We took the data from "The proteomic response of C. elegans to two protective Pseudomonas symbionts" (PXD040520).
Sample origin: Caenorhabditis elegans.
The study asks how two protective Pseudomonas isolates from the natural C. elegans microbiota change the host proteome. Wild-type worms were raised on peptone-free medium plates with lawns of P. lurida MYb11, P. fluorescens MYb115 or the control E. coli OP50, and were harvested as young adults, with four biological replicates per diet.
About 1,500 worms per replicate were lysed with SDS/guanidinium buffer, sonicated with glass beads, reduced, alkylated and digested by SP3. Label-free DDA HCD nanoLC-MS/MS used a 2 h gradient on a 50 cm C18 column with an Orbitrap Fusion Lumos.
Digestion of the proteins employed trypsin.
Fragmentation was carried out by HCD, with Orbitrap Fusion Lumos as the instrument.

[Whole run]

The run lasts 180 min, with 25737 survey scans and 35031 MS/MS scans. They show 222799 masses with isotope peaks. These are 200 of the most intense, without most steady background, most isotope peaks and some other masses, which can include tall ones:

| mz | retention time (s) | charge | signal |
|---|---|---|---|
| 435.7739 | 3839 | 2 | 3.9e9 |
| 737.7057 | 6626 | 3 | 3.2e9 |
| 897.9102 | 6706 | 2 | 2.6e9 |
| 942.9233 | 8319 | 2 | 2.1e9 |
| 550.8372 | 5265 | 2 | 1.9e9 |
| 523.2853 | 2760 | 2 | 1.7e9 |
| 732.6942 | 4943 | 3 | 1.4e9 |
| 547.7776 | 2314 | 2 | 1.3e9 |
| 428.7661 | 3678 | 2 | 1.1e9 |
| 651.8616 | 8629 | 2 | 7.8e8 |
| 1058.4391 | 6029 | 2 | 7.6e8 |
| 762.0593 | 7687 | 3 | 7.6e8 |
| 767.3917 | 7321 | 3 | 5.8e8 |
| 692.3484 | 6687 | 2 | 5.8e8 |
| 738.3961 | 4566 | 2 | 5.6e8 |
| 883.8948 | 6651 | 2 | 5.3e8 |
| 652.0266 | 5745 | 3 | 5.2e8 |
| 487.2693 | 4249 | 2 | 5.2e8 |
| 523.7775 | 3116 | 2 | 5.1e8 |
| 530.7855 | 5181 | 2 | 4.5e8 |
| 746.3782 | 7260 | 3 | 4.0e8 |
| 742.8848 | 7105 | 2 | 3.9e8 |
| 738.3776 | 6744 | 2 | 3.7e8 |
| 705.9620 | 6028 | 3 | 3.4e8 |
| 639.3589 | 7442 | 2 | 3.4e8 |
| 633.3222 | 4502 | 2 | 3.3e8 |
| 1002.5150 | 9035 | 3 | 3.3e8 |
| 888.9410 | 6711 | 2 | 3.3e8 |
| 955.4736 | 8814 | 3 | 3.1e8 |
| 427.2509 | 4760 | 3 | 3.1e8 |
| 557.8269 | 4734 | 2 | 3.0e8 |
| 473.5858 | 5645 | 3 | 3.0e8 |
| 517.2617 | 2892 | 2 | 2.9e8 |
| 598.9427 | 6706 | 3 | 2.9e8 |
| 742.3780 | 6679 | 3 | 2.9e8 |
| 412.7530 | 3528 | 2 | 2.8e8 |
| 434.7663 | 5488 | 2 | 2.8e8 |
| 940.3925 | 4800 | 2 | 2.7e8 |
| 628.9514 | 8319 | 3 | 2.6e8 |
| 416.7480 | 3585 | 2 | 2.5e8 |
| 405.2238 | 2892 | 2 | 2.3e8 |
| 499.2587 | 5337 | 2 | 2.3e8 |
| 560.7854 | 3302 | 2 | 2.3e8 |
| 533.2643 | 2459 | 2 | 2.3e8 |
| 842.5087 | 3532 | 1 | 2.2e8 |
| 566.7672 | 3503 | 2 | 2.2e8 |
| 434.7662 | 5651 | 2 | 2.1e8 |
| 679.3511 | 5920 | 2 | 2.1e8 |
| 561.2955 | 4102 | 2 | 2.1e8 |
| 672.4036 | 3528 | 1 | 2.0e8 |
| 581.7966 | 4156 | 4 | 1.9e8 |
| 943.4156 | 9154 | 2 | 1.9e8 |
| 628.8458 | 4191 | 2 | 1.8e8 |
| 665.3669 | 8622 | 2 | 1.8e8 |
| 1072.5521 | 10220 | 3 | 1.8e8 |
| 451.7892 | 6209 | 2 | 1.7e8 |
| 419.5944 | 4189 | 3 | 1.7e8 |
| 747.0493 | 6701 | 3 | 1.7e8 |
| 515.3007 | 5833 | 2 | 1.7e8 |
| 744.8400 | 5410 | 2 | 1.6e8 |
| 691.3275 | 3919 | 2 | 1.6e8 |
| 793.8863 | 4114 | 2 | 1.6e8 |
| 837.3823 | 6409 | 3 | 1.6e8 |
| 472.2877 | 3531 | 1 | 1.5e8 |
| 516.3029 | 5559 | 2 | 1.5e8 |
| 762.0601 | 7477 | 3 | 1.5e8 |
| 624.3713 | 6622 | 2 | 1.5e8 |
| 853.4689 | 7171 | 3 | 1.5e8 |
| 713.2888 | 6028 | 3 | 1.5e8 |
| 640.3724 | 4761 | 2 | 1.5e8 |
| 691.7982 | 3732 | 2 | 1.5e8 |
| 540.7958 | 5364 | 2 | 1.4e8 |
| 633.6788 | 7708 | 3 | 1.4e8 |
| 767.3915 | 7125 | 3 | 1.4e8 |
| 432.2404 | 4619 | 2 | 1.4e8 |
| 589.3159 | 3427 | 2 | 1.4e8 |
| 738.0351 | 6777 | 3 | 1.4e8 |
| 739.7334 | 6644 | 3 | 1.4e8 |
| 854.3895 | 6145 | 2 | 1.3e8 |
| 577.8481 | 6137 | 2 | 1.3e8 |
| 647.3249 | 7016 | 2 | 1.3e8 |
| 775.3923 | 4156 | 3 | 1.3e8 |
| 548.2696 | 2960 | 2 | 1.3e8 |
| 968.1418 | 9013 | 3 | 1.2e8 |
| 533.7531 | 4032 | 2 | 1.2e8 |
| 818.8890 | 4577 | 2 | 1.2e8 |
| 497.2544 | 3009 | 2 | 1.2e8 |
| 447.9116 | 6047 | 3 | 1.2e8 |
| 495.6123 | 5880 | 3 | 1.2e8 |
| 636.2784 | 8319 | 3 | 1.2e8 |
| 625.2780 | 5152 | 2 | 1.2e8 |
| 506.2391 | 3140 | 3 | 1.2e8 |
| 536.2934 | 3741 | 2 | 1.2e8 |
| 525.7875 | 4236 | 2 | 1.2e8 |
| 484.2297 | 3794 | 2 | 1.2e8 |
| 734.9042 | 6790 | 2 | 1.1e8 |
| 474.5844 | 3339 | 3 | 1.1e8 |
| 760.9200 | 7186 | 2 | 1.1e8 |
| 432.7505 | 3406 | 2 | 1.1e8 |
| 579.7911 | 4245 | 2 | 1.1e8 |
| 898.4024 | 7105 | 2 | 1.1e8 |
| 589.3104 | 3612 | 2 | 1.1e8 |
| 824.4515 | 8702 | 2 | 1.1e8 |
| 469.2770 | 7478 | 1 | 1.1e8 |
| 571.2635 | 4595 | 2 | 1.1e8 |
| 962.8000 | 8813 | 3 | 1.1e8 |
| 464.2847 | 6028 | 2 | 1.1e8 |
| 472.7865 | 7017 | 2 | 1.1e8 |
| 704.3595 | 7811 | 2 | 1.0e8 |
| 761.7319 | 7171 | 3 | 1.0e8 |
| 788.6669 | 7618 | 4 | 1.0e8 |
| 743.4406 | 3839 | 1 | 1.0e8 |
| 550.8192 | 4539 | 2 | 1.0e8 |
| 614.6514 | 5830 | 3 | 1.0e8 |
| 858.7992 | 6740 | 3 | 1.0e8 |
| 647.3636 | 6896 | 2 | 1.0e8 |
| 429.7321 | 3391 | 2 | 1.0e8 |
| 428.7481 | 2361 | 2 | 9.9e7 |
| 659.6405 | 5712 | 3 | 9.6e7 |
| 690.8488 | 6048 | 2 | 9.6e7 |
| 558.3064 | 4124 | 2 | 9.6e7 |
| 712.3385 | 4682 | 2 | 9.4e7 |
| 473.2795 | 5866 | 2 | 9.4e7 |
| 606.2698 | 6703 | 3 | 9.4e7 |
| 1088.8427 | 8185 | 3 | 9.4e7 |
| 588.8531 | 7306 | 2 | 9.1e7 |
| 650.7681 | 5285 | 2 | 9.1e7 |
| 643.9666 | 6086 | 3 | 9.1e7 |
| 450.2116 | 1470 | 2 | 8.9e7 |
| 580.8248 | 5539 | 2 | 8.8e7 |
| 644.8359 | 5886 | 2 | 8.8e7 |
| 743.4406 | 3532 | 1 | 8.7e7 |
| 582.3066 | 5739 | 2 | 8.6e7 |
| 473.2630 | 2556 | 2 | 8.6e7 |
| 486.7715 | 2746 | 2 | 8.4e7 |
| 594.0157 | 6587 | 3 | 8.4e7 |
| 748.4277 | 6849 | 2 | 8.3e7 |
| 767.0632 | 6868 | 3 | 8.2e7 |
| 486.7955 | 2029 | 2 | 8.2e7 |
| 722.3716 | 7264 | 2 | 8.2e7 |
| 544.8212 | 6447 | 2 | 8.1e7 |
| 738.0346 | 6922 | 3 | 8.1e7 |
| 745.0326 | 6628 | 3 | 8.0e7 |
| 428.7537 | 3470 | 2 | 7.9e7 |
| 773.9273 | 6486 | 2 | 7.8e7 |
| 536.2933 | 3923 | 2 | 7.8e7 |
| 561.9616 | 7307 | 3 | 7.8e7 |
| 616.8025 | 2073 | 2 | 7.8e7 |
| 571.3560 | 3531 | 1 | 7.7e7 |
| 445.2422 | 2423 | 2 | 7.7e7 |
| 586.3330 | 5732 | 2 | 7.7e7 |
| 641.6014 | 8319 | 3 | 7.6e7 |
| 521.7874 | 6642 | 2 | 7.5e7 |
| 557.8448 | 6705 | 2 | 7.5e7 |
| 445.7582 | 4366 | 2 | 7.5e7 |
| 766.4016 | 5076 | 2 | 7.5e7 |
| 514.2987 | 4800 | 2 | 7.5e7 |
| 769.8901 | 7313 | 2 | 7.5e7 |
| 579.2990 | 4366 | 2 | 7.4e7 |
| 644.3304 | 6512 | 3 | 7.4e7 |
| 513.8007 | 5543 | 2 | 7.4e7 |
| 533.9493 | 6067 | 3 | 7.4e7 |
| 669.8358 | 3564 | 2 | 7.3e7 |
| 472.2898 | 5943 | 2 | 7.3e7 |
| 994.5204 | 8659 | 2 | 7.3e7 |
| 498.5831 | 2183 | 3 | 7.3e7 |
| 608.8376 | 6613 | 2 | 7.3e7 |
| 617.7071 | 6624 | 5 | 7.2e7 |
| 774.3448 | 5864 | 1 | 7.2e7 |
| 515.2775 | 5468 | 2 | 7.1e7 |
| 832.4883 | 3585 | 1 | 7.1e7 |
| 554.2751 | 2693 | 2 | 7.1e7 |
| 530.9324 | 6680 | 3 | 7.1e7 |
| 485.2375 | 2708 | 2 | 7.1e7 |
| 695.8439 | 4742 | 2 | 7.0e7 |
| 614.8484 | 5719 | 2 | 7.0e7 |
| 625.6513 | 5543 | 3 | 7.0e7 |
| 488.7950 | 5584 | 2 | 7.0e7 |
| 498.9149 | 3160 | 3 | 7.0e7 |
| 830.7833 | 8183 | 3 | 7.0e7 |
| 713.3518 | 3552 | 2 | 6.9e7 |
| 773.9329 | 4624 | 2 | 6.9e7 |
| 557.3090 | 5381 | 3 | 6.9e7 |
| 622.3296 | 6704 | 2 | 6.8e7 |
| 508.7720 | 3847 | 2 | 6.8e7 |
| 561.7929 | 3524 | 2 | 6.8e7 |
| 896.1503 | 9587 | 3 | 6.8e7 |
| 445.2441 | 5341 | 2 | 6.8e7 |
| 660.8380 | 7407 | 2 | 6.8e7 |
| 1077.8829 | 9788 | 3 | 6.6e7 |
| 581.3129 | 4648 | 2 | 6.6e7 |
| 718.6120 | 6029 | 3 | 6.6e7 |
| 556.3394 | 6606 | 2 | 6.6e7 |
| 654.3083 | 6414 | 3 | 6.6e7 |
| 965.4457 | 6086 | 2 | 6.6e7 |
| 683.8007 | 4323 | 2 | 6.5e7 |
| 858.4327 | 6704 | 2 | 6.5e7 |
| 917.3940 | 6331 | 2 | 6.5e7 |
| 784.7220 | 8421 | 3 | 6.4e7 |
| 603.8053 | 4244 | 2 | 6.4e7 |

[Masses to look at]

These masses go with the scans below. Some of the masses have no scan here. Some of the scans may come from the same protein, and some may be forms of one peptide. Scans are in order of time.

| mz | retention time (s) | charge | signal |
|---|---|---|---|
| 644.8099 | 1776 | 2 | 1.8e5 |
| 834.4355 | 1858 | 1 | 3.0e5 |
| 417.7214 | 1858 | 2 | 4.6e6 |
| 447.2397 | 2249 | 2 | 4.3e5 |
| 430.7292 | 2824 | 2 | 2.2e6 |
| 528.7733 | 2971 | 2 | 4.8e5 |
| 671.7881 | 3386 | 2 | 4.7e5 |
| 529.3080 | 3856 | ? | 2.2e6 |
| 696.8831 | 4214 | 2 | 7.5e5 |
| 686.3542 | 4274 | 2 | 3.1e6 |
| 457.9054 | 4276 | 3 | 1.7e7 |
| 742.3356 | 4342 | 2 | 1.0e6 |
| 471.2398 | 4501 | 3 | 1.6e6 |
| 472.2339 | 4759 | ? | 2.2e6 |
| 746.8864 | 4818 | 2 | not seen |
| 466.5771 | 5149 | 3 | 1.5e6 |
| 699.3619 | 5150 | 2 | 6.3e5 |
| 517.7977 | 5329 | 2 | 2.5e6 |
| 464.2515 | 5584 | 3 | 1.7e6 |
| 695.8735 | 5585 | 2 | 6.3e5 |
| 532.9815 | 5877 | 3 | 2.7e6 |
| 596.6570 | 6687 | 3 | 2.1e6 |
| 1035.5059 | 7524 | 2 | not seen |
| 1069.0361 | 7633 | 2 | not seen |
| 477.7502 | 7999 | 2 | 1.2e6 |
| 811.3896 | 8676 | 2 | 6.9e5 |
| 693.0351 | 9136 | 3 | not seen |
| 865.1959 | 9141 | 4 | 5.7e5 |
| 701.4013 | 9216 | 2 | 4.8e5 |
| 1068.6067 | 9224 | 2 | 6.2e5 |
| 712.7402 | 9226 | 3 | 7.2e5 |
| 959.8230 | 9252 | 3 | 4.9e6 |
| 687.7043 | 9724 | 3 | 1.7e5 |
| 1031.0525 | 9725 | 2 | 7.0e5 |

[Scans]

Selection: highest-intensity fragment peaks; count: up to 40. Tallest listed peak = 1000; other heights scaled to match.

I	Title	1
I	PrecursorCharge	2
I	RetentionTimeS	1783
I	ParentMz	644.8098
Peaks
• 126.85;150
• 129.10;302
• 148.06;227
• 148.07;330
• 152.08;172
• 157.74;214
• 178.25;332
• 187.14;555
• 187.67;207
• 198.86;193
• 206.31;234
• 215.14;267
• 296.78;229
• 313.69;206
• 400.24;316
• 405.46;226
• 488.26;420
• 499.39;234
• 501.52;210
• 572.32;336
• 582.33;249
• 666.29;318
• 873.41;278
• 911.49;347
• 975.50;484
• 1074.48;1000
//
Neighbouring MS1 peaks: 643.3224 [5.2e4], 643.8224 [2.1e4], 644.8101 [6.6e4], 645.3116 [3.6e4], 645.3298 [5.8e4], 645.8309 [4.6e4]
Possible sequences:
1. TISNDADTAPQR, fairly high
From: FERM domain-containing protein (tln-1, G5EGK1)
Ions assigned:
m/z 187.14: a2
m/z 215.14: b2
m/z 400.24: y3
m/z 572.32: y5
m/z 873.41: y8
m/z 1074.48: y10

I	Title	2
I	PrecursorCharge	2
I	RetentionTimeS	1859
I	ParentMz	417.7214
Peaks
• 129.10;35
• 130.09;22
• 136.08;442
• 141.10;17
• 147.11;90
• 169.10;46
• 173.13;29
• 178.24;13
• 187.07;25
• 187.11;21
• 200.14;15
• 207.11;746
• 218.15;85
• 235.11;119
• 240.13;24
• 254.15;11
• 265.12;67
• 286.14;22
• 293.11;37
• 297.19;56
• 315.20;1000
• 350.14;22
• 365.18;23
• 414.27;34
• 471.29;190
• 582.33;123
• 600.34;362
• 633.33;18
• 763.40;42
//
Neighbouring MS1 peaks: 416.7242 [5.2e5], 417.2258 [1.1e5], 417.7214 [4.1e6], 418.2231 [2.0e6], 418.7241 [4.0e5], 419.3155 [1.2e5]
Possible sequences:
1. AYEGVPAK, high
From: Large ribosomal subunit protein uL13 (rpl-13A, Q27389)
Ions assigned:
m/z 129.10: y1-H2O
m/z 130.09: y1-NH3
m/z 136.08: immonium Y
m/z 141.10: internal-PA-CO
m/z 147.11: y1
m/z 169.10: internal-PA
m/z 187.07: internal-EG
m/z 200.14: y2-H2O
m/z 207.11: a2
m/z 218.15: y2
m/z 235.11: b2
m/z 254.15: internal-GVP
m/z 265.12: internal-YE-CO
m/z 286.14: internal-EGV
m/z 293.11: internal-YE
m/z 297.19: y3-H2O
m/z 315.20: y3
m/z 350.14: internal-YEG
m/z 414.27: y4
m/z 471.29: y5
m/z 582.33: y6-H2O
m/z 600.34: y6
m/z 763.40: y7

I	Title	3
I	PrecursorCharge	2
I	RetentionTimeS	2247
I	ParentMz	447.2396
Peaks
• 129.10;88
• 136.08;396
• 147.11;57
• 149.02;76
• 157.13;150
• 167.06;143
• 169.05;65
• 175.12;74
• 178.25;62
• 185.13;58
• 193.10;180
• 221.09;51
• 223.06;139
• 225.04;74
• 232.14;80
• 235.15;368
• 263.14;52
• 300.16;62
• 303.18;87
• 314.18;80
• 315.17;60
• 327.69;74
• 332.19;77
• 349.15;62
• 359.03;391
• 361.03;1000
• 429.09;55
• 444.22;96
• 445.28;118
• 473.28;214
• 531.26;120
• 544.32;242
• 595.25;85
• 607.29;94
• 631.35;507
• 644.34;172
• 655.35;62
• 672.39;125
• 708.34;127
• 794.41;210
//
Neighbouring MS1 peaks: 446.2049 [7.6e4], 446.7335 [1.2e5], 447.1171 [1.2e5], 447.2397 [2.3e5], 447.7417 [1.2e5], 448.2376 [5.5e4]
Possible sequences:
1. VYGELQGK, high
From: Deltamethrin resistance protein prag01 domain-containing protein (CELE_F23H11.5, O01917)
Ions assigned:
m/z 129.10: y1-H2O
m/z 136.08: immonium Y
m/z 147.11: y1
m/z 235.15: a2
m/z 263.14: b2
m/z 300.16: internal-GEL
m/z 314.18: y3-H2O
m/z 315.17: y3-NH3
m/z 332.19: y3
m/z 445.28: y4
m/z 631.35: y6
m/z 794.41: y7

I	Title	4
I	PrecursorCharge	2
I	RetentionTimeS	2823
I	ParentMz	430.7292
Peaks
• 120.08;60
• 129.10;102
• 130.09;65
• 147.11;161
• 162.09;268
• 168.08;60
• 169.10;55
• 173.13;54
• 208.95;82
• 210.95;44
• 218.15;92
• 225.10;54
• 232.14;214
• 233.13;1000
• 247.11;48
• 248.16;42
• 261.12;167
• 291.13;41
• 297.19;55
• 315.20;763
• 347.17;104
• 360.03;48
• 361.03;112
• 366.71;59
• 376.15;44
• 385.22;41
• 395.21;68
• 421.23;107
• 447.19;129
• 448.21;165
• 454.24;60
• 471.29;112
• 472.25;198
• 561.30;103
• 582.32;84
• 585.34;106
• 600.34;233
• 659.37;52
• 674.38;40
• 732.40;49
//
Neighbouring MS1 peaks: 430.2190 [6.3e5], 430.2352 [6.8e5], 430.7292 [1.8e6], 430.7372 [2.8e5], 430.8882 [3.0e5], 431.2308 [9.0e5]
Compared with scan 2, this peptide measures about 26.02 Da heavier. Shared peaks include scan 2's y1, y2, y3, y5 and y6. Shifted by that mass: that scan's b2 to 261.12.
Possible sequences:
1. (+26.02)-AYEGVPAK, medium
From: Large ribosomal subunit protein uL13 (rpl-13A, Q27389), if the peptide is right
Ions assigned:
m/z 129.10: y1-H2O
m/z 130.09: y1-NH3
m/z 147.11: y1
m/z 169.10: internal-PA
m/z 218.15: y2
m/z 233.13: a2
m/z 261.12: b2
m/z 297.19: y3-H2O
m/z 315.20: y3
m/z 447.19: b4
m/z 471.29: y5
m/z 582.32: y6-H2O
m/z 600.34: y6

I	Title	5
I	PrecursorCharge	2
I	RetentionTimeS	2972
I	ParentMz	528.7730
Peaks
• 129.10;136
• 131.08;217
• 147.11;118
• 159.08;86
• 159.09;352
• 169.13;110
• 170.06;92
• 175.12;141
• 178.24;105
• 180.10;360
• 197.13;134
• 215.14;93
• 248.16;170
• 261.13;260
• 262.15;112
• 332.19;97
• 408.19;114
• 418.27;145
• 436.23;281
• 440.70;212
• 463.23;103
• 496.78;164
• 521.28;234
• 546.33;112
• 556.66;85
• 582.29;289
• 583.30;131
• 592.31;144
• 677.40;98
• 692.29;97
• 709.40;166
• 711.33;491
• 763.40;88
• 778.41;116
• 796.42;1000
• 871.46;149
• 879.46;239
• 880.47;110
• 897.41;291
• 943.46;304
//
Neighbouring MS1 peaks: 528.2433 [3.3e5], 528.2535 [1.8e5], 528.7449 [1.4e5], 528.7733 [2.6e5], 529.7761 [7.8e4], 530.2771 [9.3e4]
Possible sequences:
1. IM(+15.99)SYQGLTK, high
From: Leucine--tRNA ligase (lars-1, Q09996)
Ions assigned:
m/z 129.10: y1-H2O
m/z 147.11: y1
m/z 197.13: b2-CH4SO
m/z 248.16: y2
m/z 261.13: b2
m/z 418.27: y4
m/z 463.23: y8-H2O++
m/z 496.78: precursor-CH4SO++
m/z 546.33: y5
m/z 709.40: y6
m/z 778.41: y7-H2O
m/z 796.42: y7
m/z 879.46: y8-CH4SO
m/z 943.46: y8
Probably co-isolated: SAWEYSGQK (2+), giving b2 159.08, y3 332.19, y5 582.29, y6 711.33, y7 897.41

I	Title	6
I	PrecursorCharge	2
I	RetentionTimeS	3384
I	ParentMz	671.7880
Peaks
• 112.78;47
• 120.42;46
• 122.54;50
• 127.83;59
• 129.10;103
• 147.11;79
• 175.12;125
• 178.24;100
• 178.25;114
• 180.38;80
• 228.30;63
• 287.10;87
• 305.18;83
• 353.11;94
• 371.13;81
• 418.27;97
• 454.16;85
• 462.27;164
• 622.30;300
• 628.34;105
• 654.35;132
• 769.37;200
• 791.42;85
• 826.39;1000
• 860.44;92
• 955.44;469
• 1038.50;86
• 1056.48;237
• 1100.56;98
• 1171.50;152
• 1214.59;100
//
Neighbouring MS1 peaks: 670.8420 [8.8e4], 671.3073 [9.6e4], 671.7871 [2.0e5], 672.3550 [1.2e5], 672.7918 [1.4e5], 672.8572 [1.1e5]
Possible sequences:
1. GNDTEGFC(+57.02)TSVR, high
From: FERM domain-containing protein (tln-1, G5EGK1)
Ions assigned:
m/z 175.12: y1
m/z 287.10: b3
m/z 462.27: y4
m/z 622.30: y5
m/z 769.37: y6
m/z 826.39: y7
m/z 955.44: y8
m/z 1056.48: y9
m/z 1171.50: y10

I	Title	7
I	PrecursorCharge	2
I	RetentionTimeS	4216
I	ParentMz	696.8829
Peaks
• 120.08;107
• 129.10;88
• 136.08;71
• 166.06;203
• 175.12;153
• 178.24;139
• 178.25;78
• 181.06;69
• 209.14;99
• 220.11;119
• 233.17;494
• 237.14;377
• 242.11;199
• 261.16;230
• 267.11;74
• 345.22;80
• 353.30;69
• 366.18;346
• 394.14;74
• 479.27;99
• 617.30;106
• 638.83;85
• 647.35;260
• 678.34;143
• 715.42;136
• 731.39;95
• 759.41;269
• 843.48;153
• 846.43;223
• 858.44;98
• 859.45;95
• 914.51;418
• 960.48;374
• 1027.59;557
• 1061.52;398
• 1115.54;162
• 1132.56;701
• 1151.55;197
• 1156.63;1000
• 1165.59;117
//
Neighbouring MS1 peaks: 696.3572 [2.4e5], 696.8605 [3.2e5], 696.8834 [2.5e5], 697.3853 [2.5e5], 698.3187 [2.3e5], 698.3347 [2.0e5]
Possible sequences:
1. VHELAQIQEGLR, high
From: AIP3 domain-containing protein (C14F11.4, B3WFT8)
Ions assigned:
m/z 175.12: y1
m/z 209.14: a2
m/z 237.14: b2
m/z 267.11: internal-HE
m/z 345.22: y3
m/z 366.18: b3
m/z 479.27: b4
m/z 638.83: y11-NH3++
m/z 647.35: y11++
m/z 715.42: y6
m/z 843.48: y7
m/z 914.51: y8
m/z 1027.59: y9
m/z 1156.63: y10

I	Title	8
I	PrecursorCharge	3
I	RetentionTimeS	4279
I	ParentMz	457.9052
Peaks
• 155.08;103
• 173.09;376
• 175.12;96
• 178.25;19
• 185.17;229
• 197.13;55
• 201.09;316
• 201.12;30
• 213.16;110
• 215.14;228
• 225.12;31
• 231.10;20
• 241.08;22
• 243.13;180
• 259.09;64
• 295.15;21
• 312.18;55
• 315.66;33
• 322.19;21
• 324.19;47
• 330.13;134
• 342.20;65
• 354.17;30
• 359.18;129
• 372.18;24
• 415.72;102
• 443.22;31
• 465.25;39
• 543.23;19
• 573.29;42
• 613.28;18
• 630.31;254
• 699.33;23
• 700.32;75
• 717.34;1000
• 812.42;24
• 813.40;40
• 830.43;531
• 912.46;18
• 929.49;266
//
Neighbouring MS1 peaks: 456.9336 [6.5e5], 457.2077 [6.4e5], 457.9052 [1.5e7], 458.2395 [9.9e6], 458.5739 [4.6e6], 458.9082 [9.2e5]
Possible sequences:
1. AEEIVISGNFHR, high
From: Large ribosomal subunit protein uL13 (rpl-13A, Q27389)
Ions assigned:
m/z 173.09: a2
m/z 175.12: y1
m/z 185.17: internal-IV-CO
m/z 201.09: b2
m/z 201.12: internal-IS
m/z 213.16: internal-IV
m/z 215.14: internal-EI-CO
m/z 225.12: internal-EI-H2O
m/z 231.10: internal-EE-CO
m/z 241.08: internal-EE-H2O
m/z 243.13: internal-EI
m/z 259.09: internal-EE
m/z 295.15: y2-NH3
m/z 312.18: y2
m/z 315.66: y5++
m/z 324.19: internal-EIV-H2O
m/z 330.13: b3
m/z 342.20: internal-EIV
m/z 354.17: internal-EEI-H2O
m/z 359.18: y6++
m/z 372.18: internal-EEI
m/z 415.72: y7++
m/z 443.22: b4
m/z 465.25: y8++
m/z 573.29: y4
m/z 613.28: y5-NH3
m/z 630.31: y5
m/z 699.33: y6-H2O
m/z 700.32: y6-NH3
m/z 717.34: y6
m/z 812.42: y7-H2O
m/z 813.40: y7-NH3
m/z 830.43: y7
m/z 912.46: y8-NH3
m/z 929.49: y8

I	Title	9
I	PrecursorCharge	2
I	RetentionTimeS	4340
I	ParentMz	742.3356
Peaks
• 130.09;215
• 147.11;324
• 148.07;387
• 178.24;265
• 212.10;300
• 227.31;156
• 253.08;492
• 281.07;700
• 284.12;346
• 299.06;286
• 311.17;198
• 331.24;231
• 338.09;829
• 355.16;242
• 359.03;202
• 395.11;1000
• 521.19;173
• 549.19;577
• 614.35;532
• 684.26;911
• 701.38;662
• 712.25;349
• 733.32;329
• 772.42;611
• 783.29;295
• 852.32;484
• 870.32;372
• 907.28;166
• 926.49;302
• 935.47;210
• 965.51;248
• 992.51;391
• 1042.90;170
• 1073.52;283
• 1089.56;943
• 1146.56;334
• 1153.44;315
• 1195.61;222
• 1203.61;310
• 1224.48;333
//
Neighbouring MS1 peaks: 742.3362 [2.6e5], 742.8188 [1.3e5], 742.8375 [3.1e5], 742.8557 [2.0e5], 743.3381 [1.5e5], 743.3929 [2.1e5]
Possible sequences:
1. C(+39.99)HGGPGYASPADAIK, medium
From: Methanethiol oxidase (semo-1, Q9XXF9), if the peptide is right
Ions assigned:
m/z 130.09: y1-NH3
m/z 147.11: y1
m/z 212.10: internal-GGP
m/z 253.08: a2
m/z 281.07: b2
m/z 284.12: internal-PAD
m/z 331.24: y3
m/z 338.09: b3
m/z 355.16: internal-PADA
m/z 395.11: b4
m/z 521.19: a6
m/z 549.19: b6
m/z 614.35: y6
m/z 684.26: a7
m/z 701.38: y7
m/z 712.25: b7
m/z 772.42: y8
m/z 783.29: b8
m/z 852.32: b9-H2O
m/z 870.32: b9
m/z 992.51: y10
m/z 1089.56: y11
m/z 1153.44: b12
m/z 1203.61: y13
m/z 1224.48: b13

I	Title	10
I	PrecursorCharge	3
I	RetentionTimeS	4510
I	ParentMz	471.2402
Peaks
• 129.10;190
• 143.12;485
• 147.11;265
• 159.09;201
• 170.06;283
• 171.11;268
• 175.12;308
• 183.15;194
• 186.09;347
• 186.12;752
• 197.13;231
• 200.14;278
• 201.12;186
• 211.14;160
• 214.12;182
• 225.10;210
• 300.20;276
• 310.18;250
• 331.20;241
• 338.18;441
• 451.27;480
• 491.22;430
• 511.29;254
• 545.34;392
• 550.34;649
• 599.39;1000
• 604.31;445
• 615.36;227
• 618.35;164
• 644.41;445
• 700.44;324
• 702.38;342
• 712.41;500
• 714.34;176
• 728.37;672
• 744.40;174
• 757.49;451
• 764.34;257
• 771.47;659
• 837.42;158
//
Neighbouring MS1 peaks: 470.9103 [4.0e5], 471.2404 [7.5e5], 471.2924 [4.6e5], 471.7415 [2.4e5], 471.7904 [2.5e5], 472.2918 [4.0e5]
Possible sequences:
1. SHLIVPC(+57.02)LNSDR isolated at M+1, fairly high
From: Methanethiol oxidase (semo-1, Q9XXF9)
Ions assigned:
m/z 175.12: y1
m/z 225.10: b2
m/z 338.18: b3
m/z 451.27: b4
m/z 491.22: y4
m/z 550.34: b5
m/z 604.31: y5
m/z 764.34: y6

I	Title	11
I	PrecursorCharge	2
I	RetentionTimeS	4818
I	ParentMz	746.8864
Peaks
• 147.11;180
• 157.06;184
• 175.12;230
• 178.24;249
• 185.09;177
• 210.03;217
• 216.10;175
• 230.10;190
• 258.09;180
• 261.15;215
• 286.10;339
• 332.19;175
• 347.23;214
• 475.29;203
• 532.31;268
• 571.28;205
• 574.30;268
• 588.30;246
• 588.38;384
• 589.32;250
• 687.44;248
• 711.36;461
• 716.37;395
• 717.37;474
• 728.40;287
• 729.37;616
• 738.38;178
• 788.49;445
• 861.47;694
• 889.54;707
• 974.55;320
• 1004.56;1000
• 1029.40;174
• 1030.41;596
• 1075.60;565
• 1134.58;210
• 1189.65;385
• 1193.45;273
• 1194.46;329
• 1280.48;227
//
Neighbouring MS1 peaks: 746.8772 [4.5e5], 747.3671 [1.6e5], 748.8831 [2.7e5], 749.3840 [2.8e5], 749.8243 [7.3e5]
Possible sequences:
1. LGTSC(+57.02)IETVTVAGGK, high
From: FERM domain-containing protein (tln-1, G5EGK1)
Ions assigned:
m/z 147.11: y1
m/z 261.15: y3
m/z 332.19: y4
m/z 532.31: y6
m/z 738.38: precursor-NH3++
m/z 861.47: y9
m/z 974.55: y10
m/z 1134.58: y11
Probably co-isolated: SSENADTTVLQSIK (2+), giving y3 347.23, y6 687.44, y7 788.49, y8 889.54, y9 1004.56, y10 1075.60, y11 1189.65

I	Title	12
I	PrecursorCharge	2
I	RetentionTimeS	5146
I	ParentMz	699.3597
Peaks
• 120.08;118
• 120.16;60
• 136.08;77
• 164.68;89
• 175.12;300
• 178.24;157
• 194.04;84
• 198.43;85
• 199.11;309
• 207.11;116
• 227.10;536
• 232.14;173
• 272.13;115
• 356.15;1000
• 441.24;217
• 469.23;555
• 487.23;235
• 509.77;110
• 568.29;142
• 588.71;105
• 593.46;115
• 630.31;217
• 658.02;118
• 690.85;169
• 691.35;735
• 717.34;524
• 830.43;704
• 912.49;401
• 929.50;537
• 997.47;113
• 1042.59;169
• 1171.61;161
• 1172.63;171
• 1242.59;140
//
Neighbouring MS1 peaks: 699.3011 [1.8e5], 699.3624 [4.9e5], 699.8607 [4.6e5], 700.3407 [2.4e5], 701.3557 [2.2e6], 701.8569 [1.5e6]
Relative to scan 8, the neutral mass is about 26.01 Da heavier. Recurring here: that scan's y1, y5, y6, y7 and y8. Moved by the same mass: scan 8's b2 to 227.10, b3 to 356.15, b4 to 469.23.
Possible sequences:
1. (+26.02)-AEEIVISGNFHR, fairly high
From: Large ribosomal subunit protein uL13 (rpl-13A, Q27389)
Ions assigned:
m/z 120.08: immonium F
m/z 175.12: y1
m/z 199.11: a2
m/z 227.10: b2
m/z 356.15: b3
m/z 441.24: y3-H2O
m/z 469.23: b4
m/z 568.29: b5
m/z 630.31: y5
m/z 690.85: precursor-NH3++
m/z 717.34: y6
m/z 830.43: y7
m/z 929.50: y8
m/z 1042.59: y9
m/z 1171.61: y10

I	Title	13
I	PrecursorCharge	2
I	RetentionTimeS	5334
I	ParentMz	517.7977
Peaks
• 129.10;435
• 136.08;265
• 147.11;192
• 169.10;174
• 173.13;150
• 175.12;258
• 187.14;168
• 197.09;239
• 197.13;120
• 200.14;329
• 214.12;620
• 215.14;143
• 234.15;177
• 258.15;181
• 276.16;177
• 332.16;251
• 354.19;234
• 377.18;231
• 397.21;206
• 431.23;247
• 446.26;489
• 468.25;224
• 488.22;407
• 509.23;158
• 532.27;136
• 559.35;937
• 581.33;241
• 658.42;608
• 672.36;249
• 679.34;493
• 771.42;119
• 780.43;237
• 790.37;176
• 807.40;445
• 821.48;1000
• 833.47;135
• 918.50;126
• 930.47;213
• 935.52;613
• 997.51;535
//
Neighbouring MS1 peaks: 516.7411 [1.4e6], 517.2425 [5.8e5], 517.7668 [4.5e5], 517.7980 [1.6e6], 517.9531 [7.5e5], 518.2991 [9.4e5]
Possible sequences:
1. VNYVLGLEK, high
From: Leucine--tRNA ligase (lars-1, Q09996)
Ions assigned:
m/z 129.10: y1-H2O
m/z 136.08: immonium Y
m/z 147.11: y1
m/z 197.09: b2-NH3
m/z 214.12: b2
m/z 258.15: y2-H2O
m/z 276.16: y2
m/z 377.18: b3
m/z 446.26: y4
m/z 559.35: y5
m/z 658.42: y6
m/z 821.48: y7
m/z 918.50: y8-NH3
m/z 935.52: y8

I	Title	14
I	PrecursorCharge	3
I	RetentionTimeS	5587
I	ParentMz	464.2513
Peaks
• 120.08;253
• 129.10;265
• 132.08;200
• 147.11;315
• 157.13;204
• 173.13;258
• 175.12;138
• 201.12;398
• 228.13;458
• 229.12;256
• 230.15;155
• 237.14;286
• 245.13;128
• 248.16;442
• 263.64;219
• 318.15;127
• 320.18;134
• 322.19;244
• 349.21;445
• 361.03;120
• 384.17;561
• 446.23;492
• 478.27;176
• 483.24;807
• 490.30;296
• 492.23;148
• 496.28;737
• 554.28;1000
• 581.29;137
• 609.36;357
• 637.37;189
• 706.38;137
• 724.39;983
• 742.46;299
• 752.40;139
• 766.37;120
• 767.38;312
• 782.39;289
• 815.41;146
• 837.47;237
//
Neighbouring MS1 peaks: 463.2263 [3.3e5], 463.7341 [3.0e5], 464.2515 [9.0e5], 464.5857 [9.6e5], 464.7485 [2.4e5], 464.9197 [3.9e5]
Possible sequences:
1. VHM(+15.99)VAIDIFTTK, high
From: Eukaryotic translation initiation factor 5A-1 (iff-1, P34563)
Ions assigned:
m/z 120.08: immonium F
m/z 129.10: y1-H2O
m/z 147.11: y1
m/z 201.12: internal-ID-CO
m/z 229.12: internal-ID
m/z 230.15: y2-H2O
m/z 237.14: b2
m/z 248.16: y2
m/z 318.15: internal-M(+15.99)VA
m/z 320.18: b3-CH4SO
m/z 349.21: y3
m/z 384.17: b3
m/z 478.27: y4-H2O
m/z 483.24: b4
m/z 496.28: y4
m/z 554.28: b5
m/z 609.36: y5
m/z 706.38: y6-H2O
m/z 724.39: y6
m/z 782.39: b7
m/z 837.47: y7

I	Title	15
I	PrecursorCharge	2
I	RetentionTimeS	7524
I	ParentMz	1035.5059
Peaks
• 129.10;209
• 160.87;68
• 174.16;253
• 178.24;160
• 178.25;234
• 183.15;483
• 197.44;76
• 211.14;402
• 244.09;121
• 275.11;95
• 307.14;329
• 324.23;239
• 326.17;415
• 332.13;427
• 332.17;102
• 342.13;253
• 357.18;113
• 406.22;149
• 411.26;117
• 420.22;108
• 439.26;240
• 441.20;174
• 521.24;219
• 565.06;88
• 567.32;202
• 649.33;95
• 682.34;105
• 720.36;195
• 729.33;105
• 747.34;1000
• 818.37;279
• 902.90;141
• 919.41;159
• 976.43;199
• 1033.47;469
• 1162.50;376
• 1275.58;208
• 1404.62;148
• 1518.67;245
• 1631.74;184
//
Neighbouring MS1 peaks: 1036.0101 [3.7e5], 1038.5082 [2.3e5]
Possible sequences:
1. LDPIINELEGGTAPEDVC(+57.02)K, high
From: Saposin B-type domain-containing protein (spp-14, Q2XN18)
Ions assigned:
m/z 129.10: y1-H2O
m/z 183.15: internal-PI-CO
m/z 211.14: internal-PI
m/z 244.09: internal-NE
m/z 307.14: y2
m/z 324.23: internal-PII
m/z 326.17: b3
m/z 342.13: internal-PED
m/z 357.18: internal-INE
m/z 406.22: y3
m/z 411.26: a4
m/z 439.26: b4
m/z 441.20: internal-PEDV
m/z 521.24: y4
m/z 567.32: internal-PIINE
m/z 729.33: y6-H2O
m/z 747.34: y6
m/z 818.37: y7
m/z 919.41: y8
m/z 976.43: y9
m/z 1033.47: y10
m/z 1162.50: y11
m/z 1275.58: y12
m/z 1404.62: y13
m/z 1518.67: y14
m/z 1631.74: y15

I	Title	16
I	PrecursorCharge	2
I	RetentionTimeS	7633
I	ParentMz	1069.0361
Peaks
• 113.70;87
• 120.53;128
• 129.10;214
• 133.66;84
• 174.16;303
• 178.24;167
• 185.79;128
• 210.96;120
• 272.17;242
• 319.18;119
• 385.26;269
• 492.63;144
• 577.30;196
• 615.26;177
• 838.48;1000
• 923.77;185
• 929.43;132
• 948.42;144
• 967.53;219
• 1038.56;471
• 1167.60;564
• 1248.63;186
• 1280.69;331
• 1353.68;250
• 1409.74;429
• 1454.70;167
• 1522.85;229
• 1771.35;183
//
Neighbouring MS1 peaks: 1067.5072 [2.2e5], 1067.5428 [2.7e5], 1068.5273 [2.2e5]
Possible sequences:
1. AVEDAEIELEAEPQIDIPR, high
From: FERM domain-containing protein (tln-1, G5EGK1)
Ions assigned:
m/z 272.17: y2
m/z 385.26: y3
m/z 615.26: b6
m/z 838.48: y7
m/z 967.53: y8
m/z 1038.56: y9
m/z 1167.60: y10
m/z 1280.69: y11
m/z 1409.74: y12

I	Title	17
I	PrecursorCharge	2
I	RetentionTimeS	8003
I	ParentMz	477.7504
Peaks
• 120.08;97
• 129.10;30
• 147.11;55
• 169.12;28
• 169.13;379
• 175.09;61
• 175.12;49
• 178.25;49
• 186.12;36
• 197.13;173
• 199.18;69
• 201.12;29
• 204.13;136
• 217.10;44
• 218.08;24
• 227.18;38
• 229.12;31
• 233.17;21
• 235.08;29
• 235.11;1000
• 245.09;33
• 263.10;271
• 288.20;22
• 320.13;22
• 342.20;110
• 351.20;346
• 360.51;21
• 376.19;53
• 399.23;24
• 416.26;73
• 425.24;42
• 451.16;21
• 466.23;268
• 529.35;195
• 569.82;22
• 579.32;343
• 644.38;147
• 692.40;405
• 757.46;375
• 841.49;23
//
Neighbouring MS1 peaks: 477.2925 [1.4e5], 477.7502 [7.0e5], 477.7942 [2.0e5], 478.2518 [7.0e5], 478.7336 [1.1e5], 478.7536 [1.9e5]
Possible sequences:
1. DFLIDFGK, high
From: Methanethiol oxidase (semo-1, Q9XXF9)
Ions assigned:
m/z 120.08: immonium F
m/z 129.10: y1-H2O
m/z 147.11: y1
m/z 186.12: y2-H2O
m/z 199.18: internal-LI-CO
m/z 201.12: internal-ID-CO
m/z 204.13: y2
m/z 227.18: internal-LI
m/z 229.12: internal-ID
m/z 235.11: a2
m/z 245.09: b2-H2O
m/z 263.10: b2
m/z 320.13: internal-DFG
m/z 342.20: internal-LID
m/z 351.20: y3
m/z 376.19: b3
m/z 466.23: y4
m/z 579.32: y5
m/z 692.40: y6

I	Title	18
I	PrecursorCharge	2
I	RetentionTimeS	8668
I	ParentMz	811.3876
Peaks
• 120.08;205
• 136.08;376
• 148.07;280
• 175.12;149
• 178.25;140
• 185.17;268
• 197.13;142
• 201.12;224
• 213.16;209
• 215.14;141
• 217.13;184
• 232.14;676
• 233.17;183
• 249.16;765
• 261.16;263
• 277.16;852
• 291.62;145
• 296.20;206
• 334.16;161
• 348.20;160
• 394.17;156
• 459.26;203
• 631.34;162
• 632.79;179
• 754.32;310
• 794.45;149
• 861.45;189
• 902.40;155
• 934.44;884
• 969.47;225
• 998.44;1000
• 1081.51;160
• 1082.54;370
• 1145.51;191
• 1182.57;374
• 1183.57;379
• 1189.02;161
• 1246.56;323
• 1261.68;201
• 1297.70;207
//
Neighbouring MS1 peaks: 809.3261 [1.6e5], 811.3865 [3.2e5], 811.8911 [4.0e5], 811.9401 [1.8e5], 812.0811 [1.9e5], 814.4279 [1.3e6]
Possible sequences:
1. YLVTFPFPYM(+15.99)N(+0.98)GR, fairly high
2. YLVTFPFP(+15.99)YMN(+0.98)GR, very low
From: Leucine--tRNA ligase (lars-1, Q09996)
Ions assigned, taking the likeliest candidate:
m/z 120.08: immonium F
m/z 136.08: immonium Y
m/z 175.12: y1
m/z 185.17: internal-LV-CO
m/z 201.12: internal-VT
m/z 213.16: internal-LV
m/z 232.14: y2
m/z 249.16: a2
m/z 277.16: b2
m/z 459.26: b4-H2O
m/z 754.32: y6
m/z 934.44: y8-CH4SO
m/z 998.44: y8
m/z 1081.51: y9-CH4SO
m/z 1145.51: y9
m/z 1182.57: y10-CH4SO
m/z 1183.57: y10-CH4SO M+1
m/z 1246.56: y10

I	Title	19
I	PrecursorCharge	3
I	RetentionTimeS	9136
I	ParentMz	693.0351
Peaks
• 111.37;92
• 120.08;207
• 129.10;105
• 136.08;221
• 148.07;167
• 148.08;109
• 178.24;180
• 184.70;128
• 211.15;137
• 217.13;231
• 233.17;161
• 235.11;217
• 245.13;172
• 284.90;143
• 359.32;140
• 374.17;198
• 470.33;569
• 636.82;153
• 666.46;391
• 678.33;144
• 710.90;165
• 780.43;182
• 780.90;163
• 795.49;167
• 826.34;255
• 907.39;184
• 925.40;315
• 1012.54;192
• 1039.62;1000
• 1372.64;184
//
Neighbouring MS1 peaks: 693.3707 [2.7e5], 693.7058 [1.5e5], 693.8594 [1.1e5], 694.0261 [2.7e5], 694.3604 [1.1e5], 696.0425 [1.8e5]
Possible sequences:
1. YGLTDEM(+15.99)VLPFEPVPIIK, fairly high
From: Leucine--tRNA ligase (lars-1, Q09996)
Ions assigned:
m/z 120.08: immonium F
m/z 129.10: y1-H2O
m/z 136.08: immonium Y
m/z 211.15: internal-LP
m/z 217.13: internal-PF-CO
m/z 245.13: internal-PF
m/z 374.17: internal-PFE
m/z 470.33: y4
m/z 666.46: y6
m/z 795.49: y7
m/z 826.34: b7
m/z 907.39: b8-H2O
m/z 925.40: b8
m/z 1039.62: y9

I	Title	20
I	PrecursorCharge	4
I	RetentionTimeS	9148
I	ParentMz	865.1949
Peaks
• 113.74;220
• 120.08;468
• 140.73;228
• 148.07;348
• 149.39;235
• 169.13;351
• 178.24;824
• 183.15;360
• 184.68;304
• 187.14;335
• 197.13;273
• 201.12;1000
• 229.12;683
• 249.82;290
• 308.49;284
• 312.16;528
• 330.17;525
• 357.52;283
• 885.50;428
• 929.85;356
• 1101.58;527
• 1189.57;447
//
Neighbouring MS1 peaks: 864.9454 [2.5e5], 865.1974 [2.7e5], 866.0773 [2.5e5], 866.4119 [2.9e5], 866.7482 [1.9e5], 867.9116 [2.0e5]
Possible sequences: no confident match

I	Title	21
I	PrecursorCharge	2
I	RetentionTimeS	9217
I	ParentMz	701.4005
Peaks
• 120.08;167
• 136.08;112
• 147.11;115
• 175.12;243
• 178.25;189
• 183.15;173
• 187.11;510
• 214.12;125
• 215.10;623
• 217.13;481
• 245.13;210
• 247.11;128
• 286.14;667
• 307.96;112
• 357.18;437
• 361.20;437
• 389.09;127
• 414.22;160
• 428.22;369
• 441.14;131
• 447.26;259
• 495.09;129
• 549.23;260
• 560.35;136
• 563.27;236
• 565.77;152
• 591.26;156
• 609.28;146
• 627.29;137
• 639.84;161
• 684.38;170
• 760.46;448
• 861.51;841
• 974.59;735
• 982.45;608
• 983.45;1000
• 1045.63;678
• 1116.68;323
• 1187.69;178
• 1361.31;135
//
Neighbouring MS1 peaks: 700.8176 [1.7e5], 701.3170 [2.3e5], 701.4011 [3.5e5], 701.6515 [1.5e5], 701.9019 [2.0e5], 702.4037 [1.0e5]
Possible sequences:
1. DVAAALTSLIQATK, high
From: FERM domain-containing protein (tln-1, G5EGK1)
Ions assigned:
m/z 147.11: y1
m/z 187.11: a2
m/z 214.12: internal-AAA
m/z 215.10: b2
m/z 286.14: b3
m/z 357.18: b4
m/z 428.22: b5
m/z 447.26: y4
m/z 560.35: y5
m/z 760.46: y7
m/z 861.51: y8
m/z 974.59: y9
m/z 1045.63: y10
m/z 1116.68: y11

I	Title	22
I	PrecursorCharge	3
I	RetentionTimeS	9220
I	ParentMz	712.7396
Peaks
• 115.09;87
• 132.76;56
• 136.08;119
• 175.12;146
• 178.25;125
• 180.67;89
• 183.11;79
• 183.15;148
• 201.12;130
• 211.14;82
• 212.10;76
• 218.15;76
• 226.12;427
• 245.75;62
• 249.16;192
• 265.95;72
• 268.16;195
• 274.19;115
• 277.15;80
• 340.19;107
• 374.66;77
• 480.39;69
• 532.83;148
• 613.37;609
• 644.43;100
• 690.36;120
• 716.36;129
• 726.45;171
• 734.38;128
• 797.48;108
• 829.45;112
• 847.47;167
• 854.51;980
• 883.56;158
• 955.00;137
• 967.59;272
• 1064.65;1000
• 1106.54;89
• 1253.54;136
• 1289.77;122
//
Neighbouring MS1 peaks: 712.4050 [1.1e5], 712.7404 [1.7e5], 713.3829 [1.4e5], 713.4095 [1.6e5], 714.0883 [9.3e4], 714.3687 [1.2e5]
Possible sequences:
1. YLQTIDLPQPLGALPLEVR, high
From: Methanethiol oxidase (semo-1, Q9XXF9)
Ions assigned:
m/z 136.08: immonium Y
m/z 175.12: y1
m/z 183.15: internal-LP-CO
m/z 211.14: internal-LP
m/z 226.12: internal-PQ
m/z 249.16: a2
m/z 268.16: internal-PLG
m/z 274.19: y2
m/z 277.15: b2
m/z 340.19: internal-PLE
m/z 532.83: y10++
m/z 613.37: y5
m/z 716.36: b6-H2O
m/z 726.45: y6
m/z 734.38: b6
m/z 797.48: y7
m/z 829.45: b7-H2O
m/z 847.47: b7
m/z 854.51: y8
m/z 967.59: y9
m/z 1064.65: y10
m/z 1289.77: y12

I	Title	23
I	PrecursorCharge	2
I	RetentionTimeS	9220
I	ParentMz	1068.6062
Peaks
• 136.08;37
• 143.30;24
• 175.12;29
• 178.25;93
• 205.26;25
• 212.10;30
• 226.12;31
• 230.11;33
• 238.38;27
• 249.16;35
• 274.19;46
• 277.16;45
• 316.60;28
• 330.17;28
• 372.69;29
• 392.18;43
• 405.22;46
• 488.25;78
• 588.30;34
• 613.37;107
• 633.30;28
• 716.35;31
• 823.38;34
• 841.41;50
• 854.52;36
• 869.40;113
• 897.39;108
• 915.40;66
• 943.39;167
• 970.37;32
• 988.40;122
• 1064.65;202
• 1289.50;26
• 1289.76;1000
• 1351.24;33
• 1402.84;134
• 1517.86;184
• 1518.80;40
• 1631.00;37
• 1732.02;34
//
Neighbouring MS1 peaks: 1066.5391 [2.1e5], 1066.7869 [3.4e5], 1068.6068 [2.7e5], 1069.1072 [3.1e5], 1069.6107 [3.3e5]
The same neutral mass as scan 22, in a different charge state and at about the same time. Recurring here: scan 22's b2, y1, y2, y5, y8, y10 and y12.
Possible sequences:
1. YLQTIDLPQPLGALPLEVR, high
From: Methanethiol oxidase (semo-1, Q9XXF9)
Ions assigned:
m/z 136.08: immonium Y
m/z 175.12: y1
m/z 212.10: internal-QT-H2O
m/z 226.12: internal-PQ
m/z 230.11: internal-QT
m/z 249.16: a2
m/z 274.19: y2
m/z 277.16: b2
m/z 330.17: internal-TID
m/z 405.22: b3
m/z 488.25: b4-H2O
m/z 613.37: y5
m/z 716.35: b6-H2O
m/z 854.52: y8
m/z 1064.65: y10
m/z 1289.76: y12
m/z 1402.84: y13
m/z 1517.86: y14
m/z 1732.02: y16

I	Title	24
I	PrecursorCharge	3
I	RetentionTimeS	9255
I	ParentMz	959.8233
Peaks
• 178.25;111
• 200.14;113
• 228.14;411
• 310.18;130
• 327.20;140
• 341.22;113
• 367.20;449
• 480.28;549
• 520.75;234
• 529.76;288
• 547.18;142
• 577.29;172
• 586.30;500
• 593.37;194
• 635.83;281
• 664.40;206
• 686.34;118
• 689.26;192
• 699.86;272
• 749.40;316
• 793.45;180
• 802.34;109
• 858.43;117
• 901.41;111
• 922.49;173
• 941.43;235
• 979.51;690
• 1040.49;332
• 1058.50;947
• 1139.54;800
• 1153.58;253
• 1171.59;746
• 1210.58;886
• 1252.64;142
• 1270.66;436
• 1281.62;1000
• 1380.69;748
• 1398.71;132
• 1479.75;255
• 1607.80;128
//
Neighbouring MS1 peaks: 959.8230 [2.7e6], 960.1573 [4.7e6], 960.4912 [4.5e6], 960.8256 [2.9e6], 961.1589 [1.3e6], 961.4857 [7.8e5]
Possible sequences:
1. EALEKDEGSVLVQVVAAC(+57.02)GEEAILGYK, high
From: Eukaryotic translation initiation factor 5A-1 (iff-1, P34563)
Ions assigned:
m/z 200.14: internal-VQ-CO
m/z 228.14: internal-VQ
m/z 310.18: y2
m/z 327.20: internal-VQV
m/z 341.22: internal-LVQ
m/z 367.20: y3
m/z 480.28: y4
m/z 520.75: b10-H2O++
m/z 529.76: b10++
m/z 577.29: b11-H2O++
m/z 586.30: b11++
m/z 593.37: y5
m/z 635.83: b12++
m/z 664.40: y6
m/z 686.34: b6
m/z 699.86: b13++
m/z 749.40: b14++
m/z 793.45: y7
m/z 922.49: y8
m/z 941.43: b9-H2O
m/z 979.51: y9
m/z 1040.49: b10-H2O
m/z 1058.50: b10
m/z 1139.54: y10
m/z 1153.58: b11-H2O
m/z 1171.59: b11
m/z 1210.58: y11
m/z 1252.64: b12-H2O
m/z 1270.66: b12
m/z 1281.62: y12
m/z 1380.69: y13
m/z 1398.71: b13
m/z 1479.75: y14
m/z 1607.80: y15

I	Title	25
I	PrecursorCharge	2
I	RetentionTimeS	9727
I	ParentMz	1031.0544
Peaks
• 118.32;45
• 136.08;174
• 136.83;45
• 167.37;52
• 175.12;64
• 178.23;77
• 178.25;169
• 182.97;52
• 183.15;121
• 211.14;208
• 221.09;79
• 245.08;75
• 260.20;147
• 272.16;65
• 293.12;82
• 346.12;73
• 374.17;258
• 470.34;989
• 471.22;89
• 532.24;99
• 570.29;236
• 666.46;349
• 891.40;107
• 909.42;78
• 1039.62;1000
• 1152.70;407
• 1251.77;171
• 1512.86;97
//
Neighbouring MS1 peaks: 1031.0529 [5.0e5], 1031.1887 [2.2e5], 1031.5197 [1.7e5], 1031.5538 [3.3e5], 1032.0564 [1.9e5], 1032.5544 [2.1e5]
Compared with scan 19, this peptide measures about 15.99 Da lighter. Recurring here: scan 19's y4, y6 and y9. Shifted by that mass: that scan's b8 to 909.42.
Possible sequences:
1. YGLTDEMVLPFEPVPIIK, fairly high
From: Leucine--tRNA ligase (lars-1, Q09996)
Ions assigned:
m/z 136.08: immonium Y
m/z 183.15: internal-LP-CO
m/z 211.14: internal-LP
m/z 221.09: b2
m/z 245.08: internal-DE
m/z 260.20: y2
m/z 272.16: internal-GLT
m/z 346.12: internal-TDE
m/z 374.17: internal-PFE
m/z 470.34: y4
m/z 532.24: b5-H2O
m/z 570.29: internal-PFEPV
m/z 666.46: y6
m/z 891.40: b8-H2O
m/z 909.42: b8
m/z 1039.62: y9
m/z 1152.70: y10
m/z 1251.77: y11

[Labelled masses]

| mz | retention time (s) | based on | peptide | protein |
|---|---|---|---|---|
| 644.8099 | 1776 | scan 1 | TISNDADTAPQR | tln-1 |
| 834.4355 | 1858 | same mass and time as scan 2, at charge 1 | AYEGVPAK | rpl-13A |
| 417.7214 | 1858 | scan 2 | AYEGVPAK | rpl-13A |
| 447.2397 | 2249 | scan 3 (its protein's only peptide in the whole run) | VYGELQGK | Deltamethrin resistance protein prag01 domain-containing protein (O01917) (rests on one peptide) |
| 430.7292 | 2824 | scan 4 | (+26.02)-AYEGVPAK (uncertain) | rpl-13A, if the peptide is right |
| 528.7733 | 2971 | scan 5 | IM(+15.99)SYQGLTK | lars-1 |
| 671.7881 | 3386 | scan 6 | GNDTEGFC(+57.02)TSVR | tln-1 |
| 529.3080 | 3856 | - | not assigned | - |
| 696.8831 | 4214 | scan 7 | VHELAQIQEGLR | C14F11.4 |
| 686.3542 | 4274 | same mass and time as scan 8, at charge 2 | AEEIVISGNFHR | rpl-13A |
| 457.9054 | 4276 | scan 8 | AEEIVISGNFHR | rpl-13A |
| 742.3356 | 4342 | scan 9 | C(+39.99)HGGPGYASPADAIK (uncertain) | semo-1, if the peptide is right |
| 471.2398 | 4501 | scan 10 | SHLIVPC(+57.02)LNSDR isolated at M+1 | semo-1 |
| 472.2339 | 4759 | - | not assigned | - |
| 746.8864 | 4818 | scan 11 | LGTSC(+57.02)IETVTVAGGK | tln-1 |
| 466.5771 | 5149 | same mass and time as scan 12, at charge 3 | (+26.02)-AEEIVISGNFHR | rpl-13A |
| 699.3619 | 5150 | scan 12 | (+26.02)-AEEIVISGNFHR | rpl-13A |
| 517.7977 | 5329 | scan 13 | VNYVLGLEK | lars-1 |
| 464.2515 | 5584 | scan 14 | VHM(+15.99)VAIDIFTTK | iff-1 |
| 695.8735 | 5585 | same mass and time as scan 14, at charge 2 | VHM(+15.99)VAIDIFTTK | iff-1 |
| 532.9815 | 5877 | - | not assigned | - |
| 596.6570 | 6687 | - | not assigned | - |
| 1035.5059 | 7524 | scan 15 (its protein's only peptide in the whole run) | LDPIINELEGGTAPEDVC(+57.02)K | spp-14 (rests on one peptide) |
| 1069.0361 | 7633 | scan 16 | AVEDAEIELEAEPQIDIPR | tln-1 |
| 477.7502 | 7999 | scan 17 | DFLIDFGK | semo-1 |
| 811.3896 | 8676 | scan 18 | YLVTFPFPYM(+15.99)N(+0.98)GR (site uncertain) | lars-1 |
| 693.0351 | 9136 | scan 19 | YGLTDEM(+15.99)VLPFEPVPIIK | lars-1 |
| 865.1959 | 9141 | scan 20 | not assigned | - |
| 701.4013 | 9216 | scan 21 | DVAAALTSLIQATK | tln-1 |
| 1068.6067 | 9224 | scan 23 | YLQTIDLPQPLGALPLEVR | semo-1 |
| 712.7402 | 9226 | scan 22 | YLQTIDLPQPLGALPLEVR | semo-1 |
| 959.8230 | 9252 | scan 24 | EALEKDEGSVLVQVVAAC(+57.02)GEEAILGYK | iff-1 |
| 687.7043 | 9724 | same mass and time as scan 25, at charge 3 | YGLTDEMVLPFEPVPIIK | lars-1 |
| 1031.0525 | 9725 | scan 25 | YGLTDEMVLPFEPVPIIK | lars-1 |

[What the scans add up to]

- Scans 1, 6, 11, 16 and 21: 5 peptides of FERM domain-containing protein (tln-1, G5EGK1). These scans cover residues 539-557, 1431-1442, 1934-1948, 2097-2110 and 2237-2248 of its 2553 residues.
- Scans 2, 8 and 12: 2 peptides of Large ribosomal subunit protein uL13 (rpl-13A, Q27389). These scans cover residues 39-50 and 105-112 of its 202 residues. Scan 4 may belong here too.
- Scans 5, 13, 18, 19 and 25: 4 peptides of Leucine--tRNA ligase (lars-1, Q09996). These scans cover residues 43-55, 331-339, 344-352 and 417-434 of its 1186 residues.
- Scans 10, 17, 22 and 23: 3 peptides of Methanethiol oxidase (semo-1, Q9XXF9). These scans cover residues 92-103, 236-254 and 440-447 of its 471 residues. Scan 9 may belong here too.
- Scans 14 and 24: 2 peptides of Eukaryotic translation initiation factor 5A-1 (iff-1, P34563). These scans cover residues 60-71 and 130-156 of its 161 residues.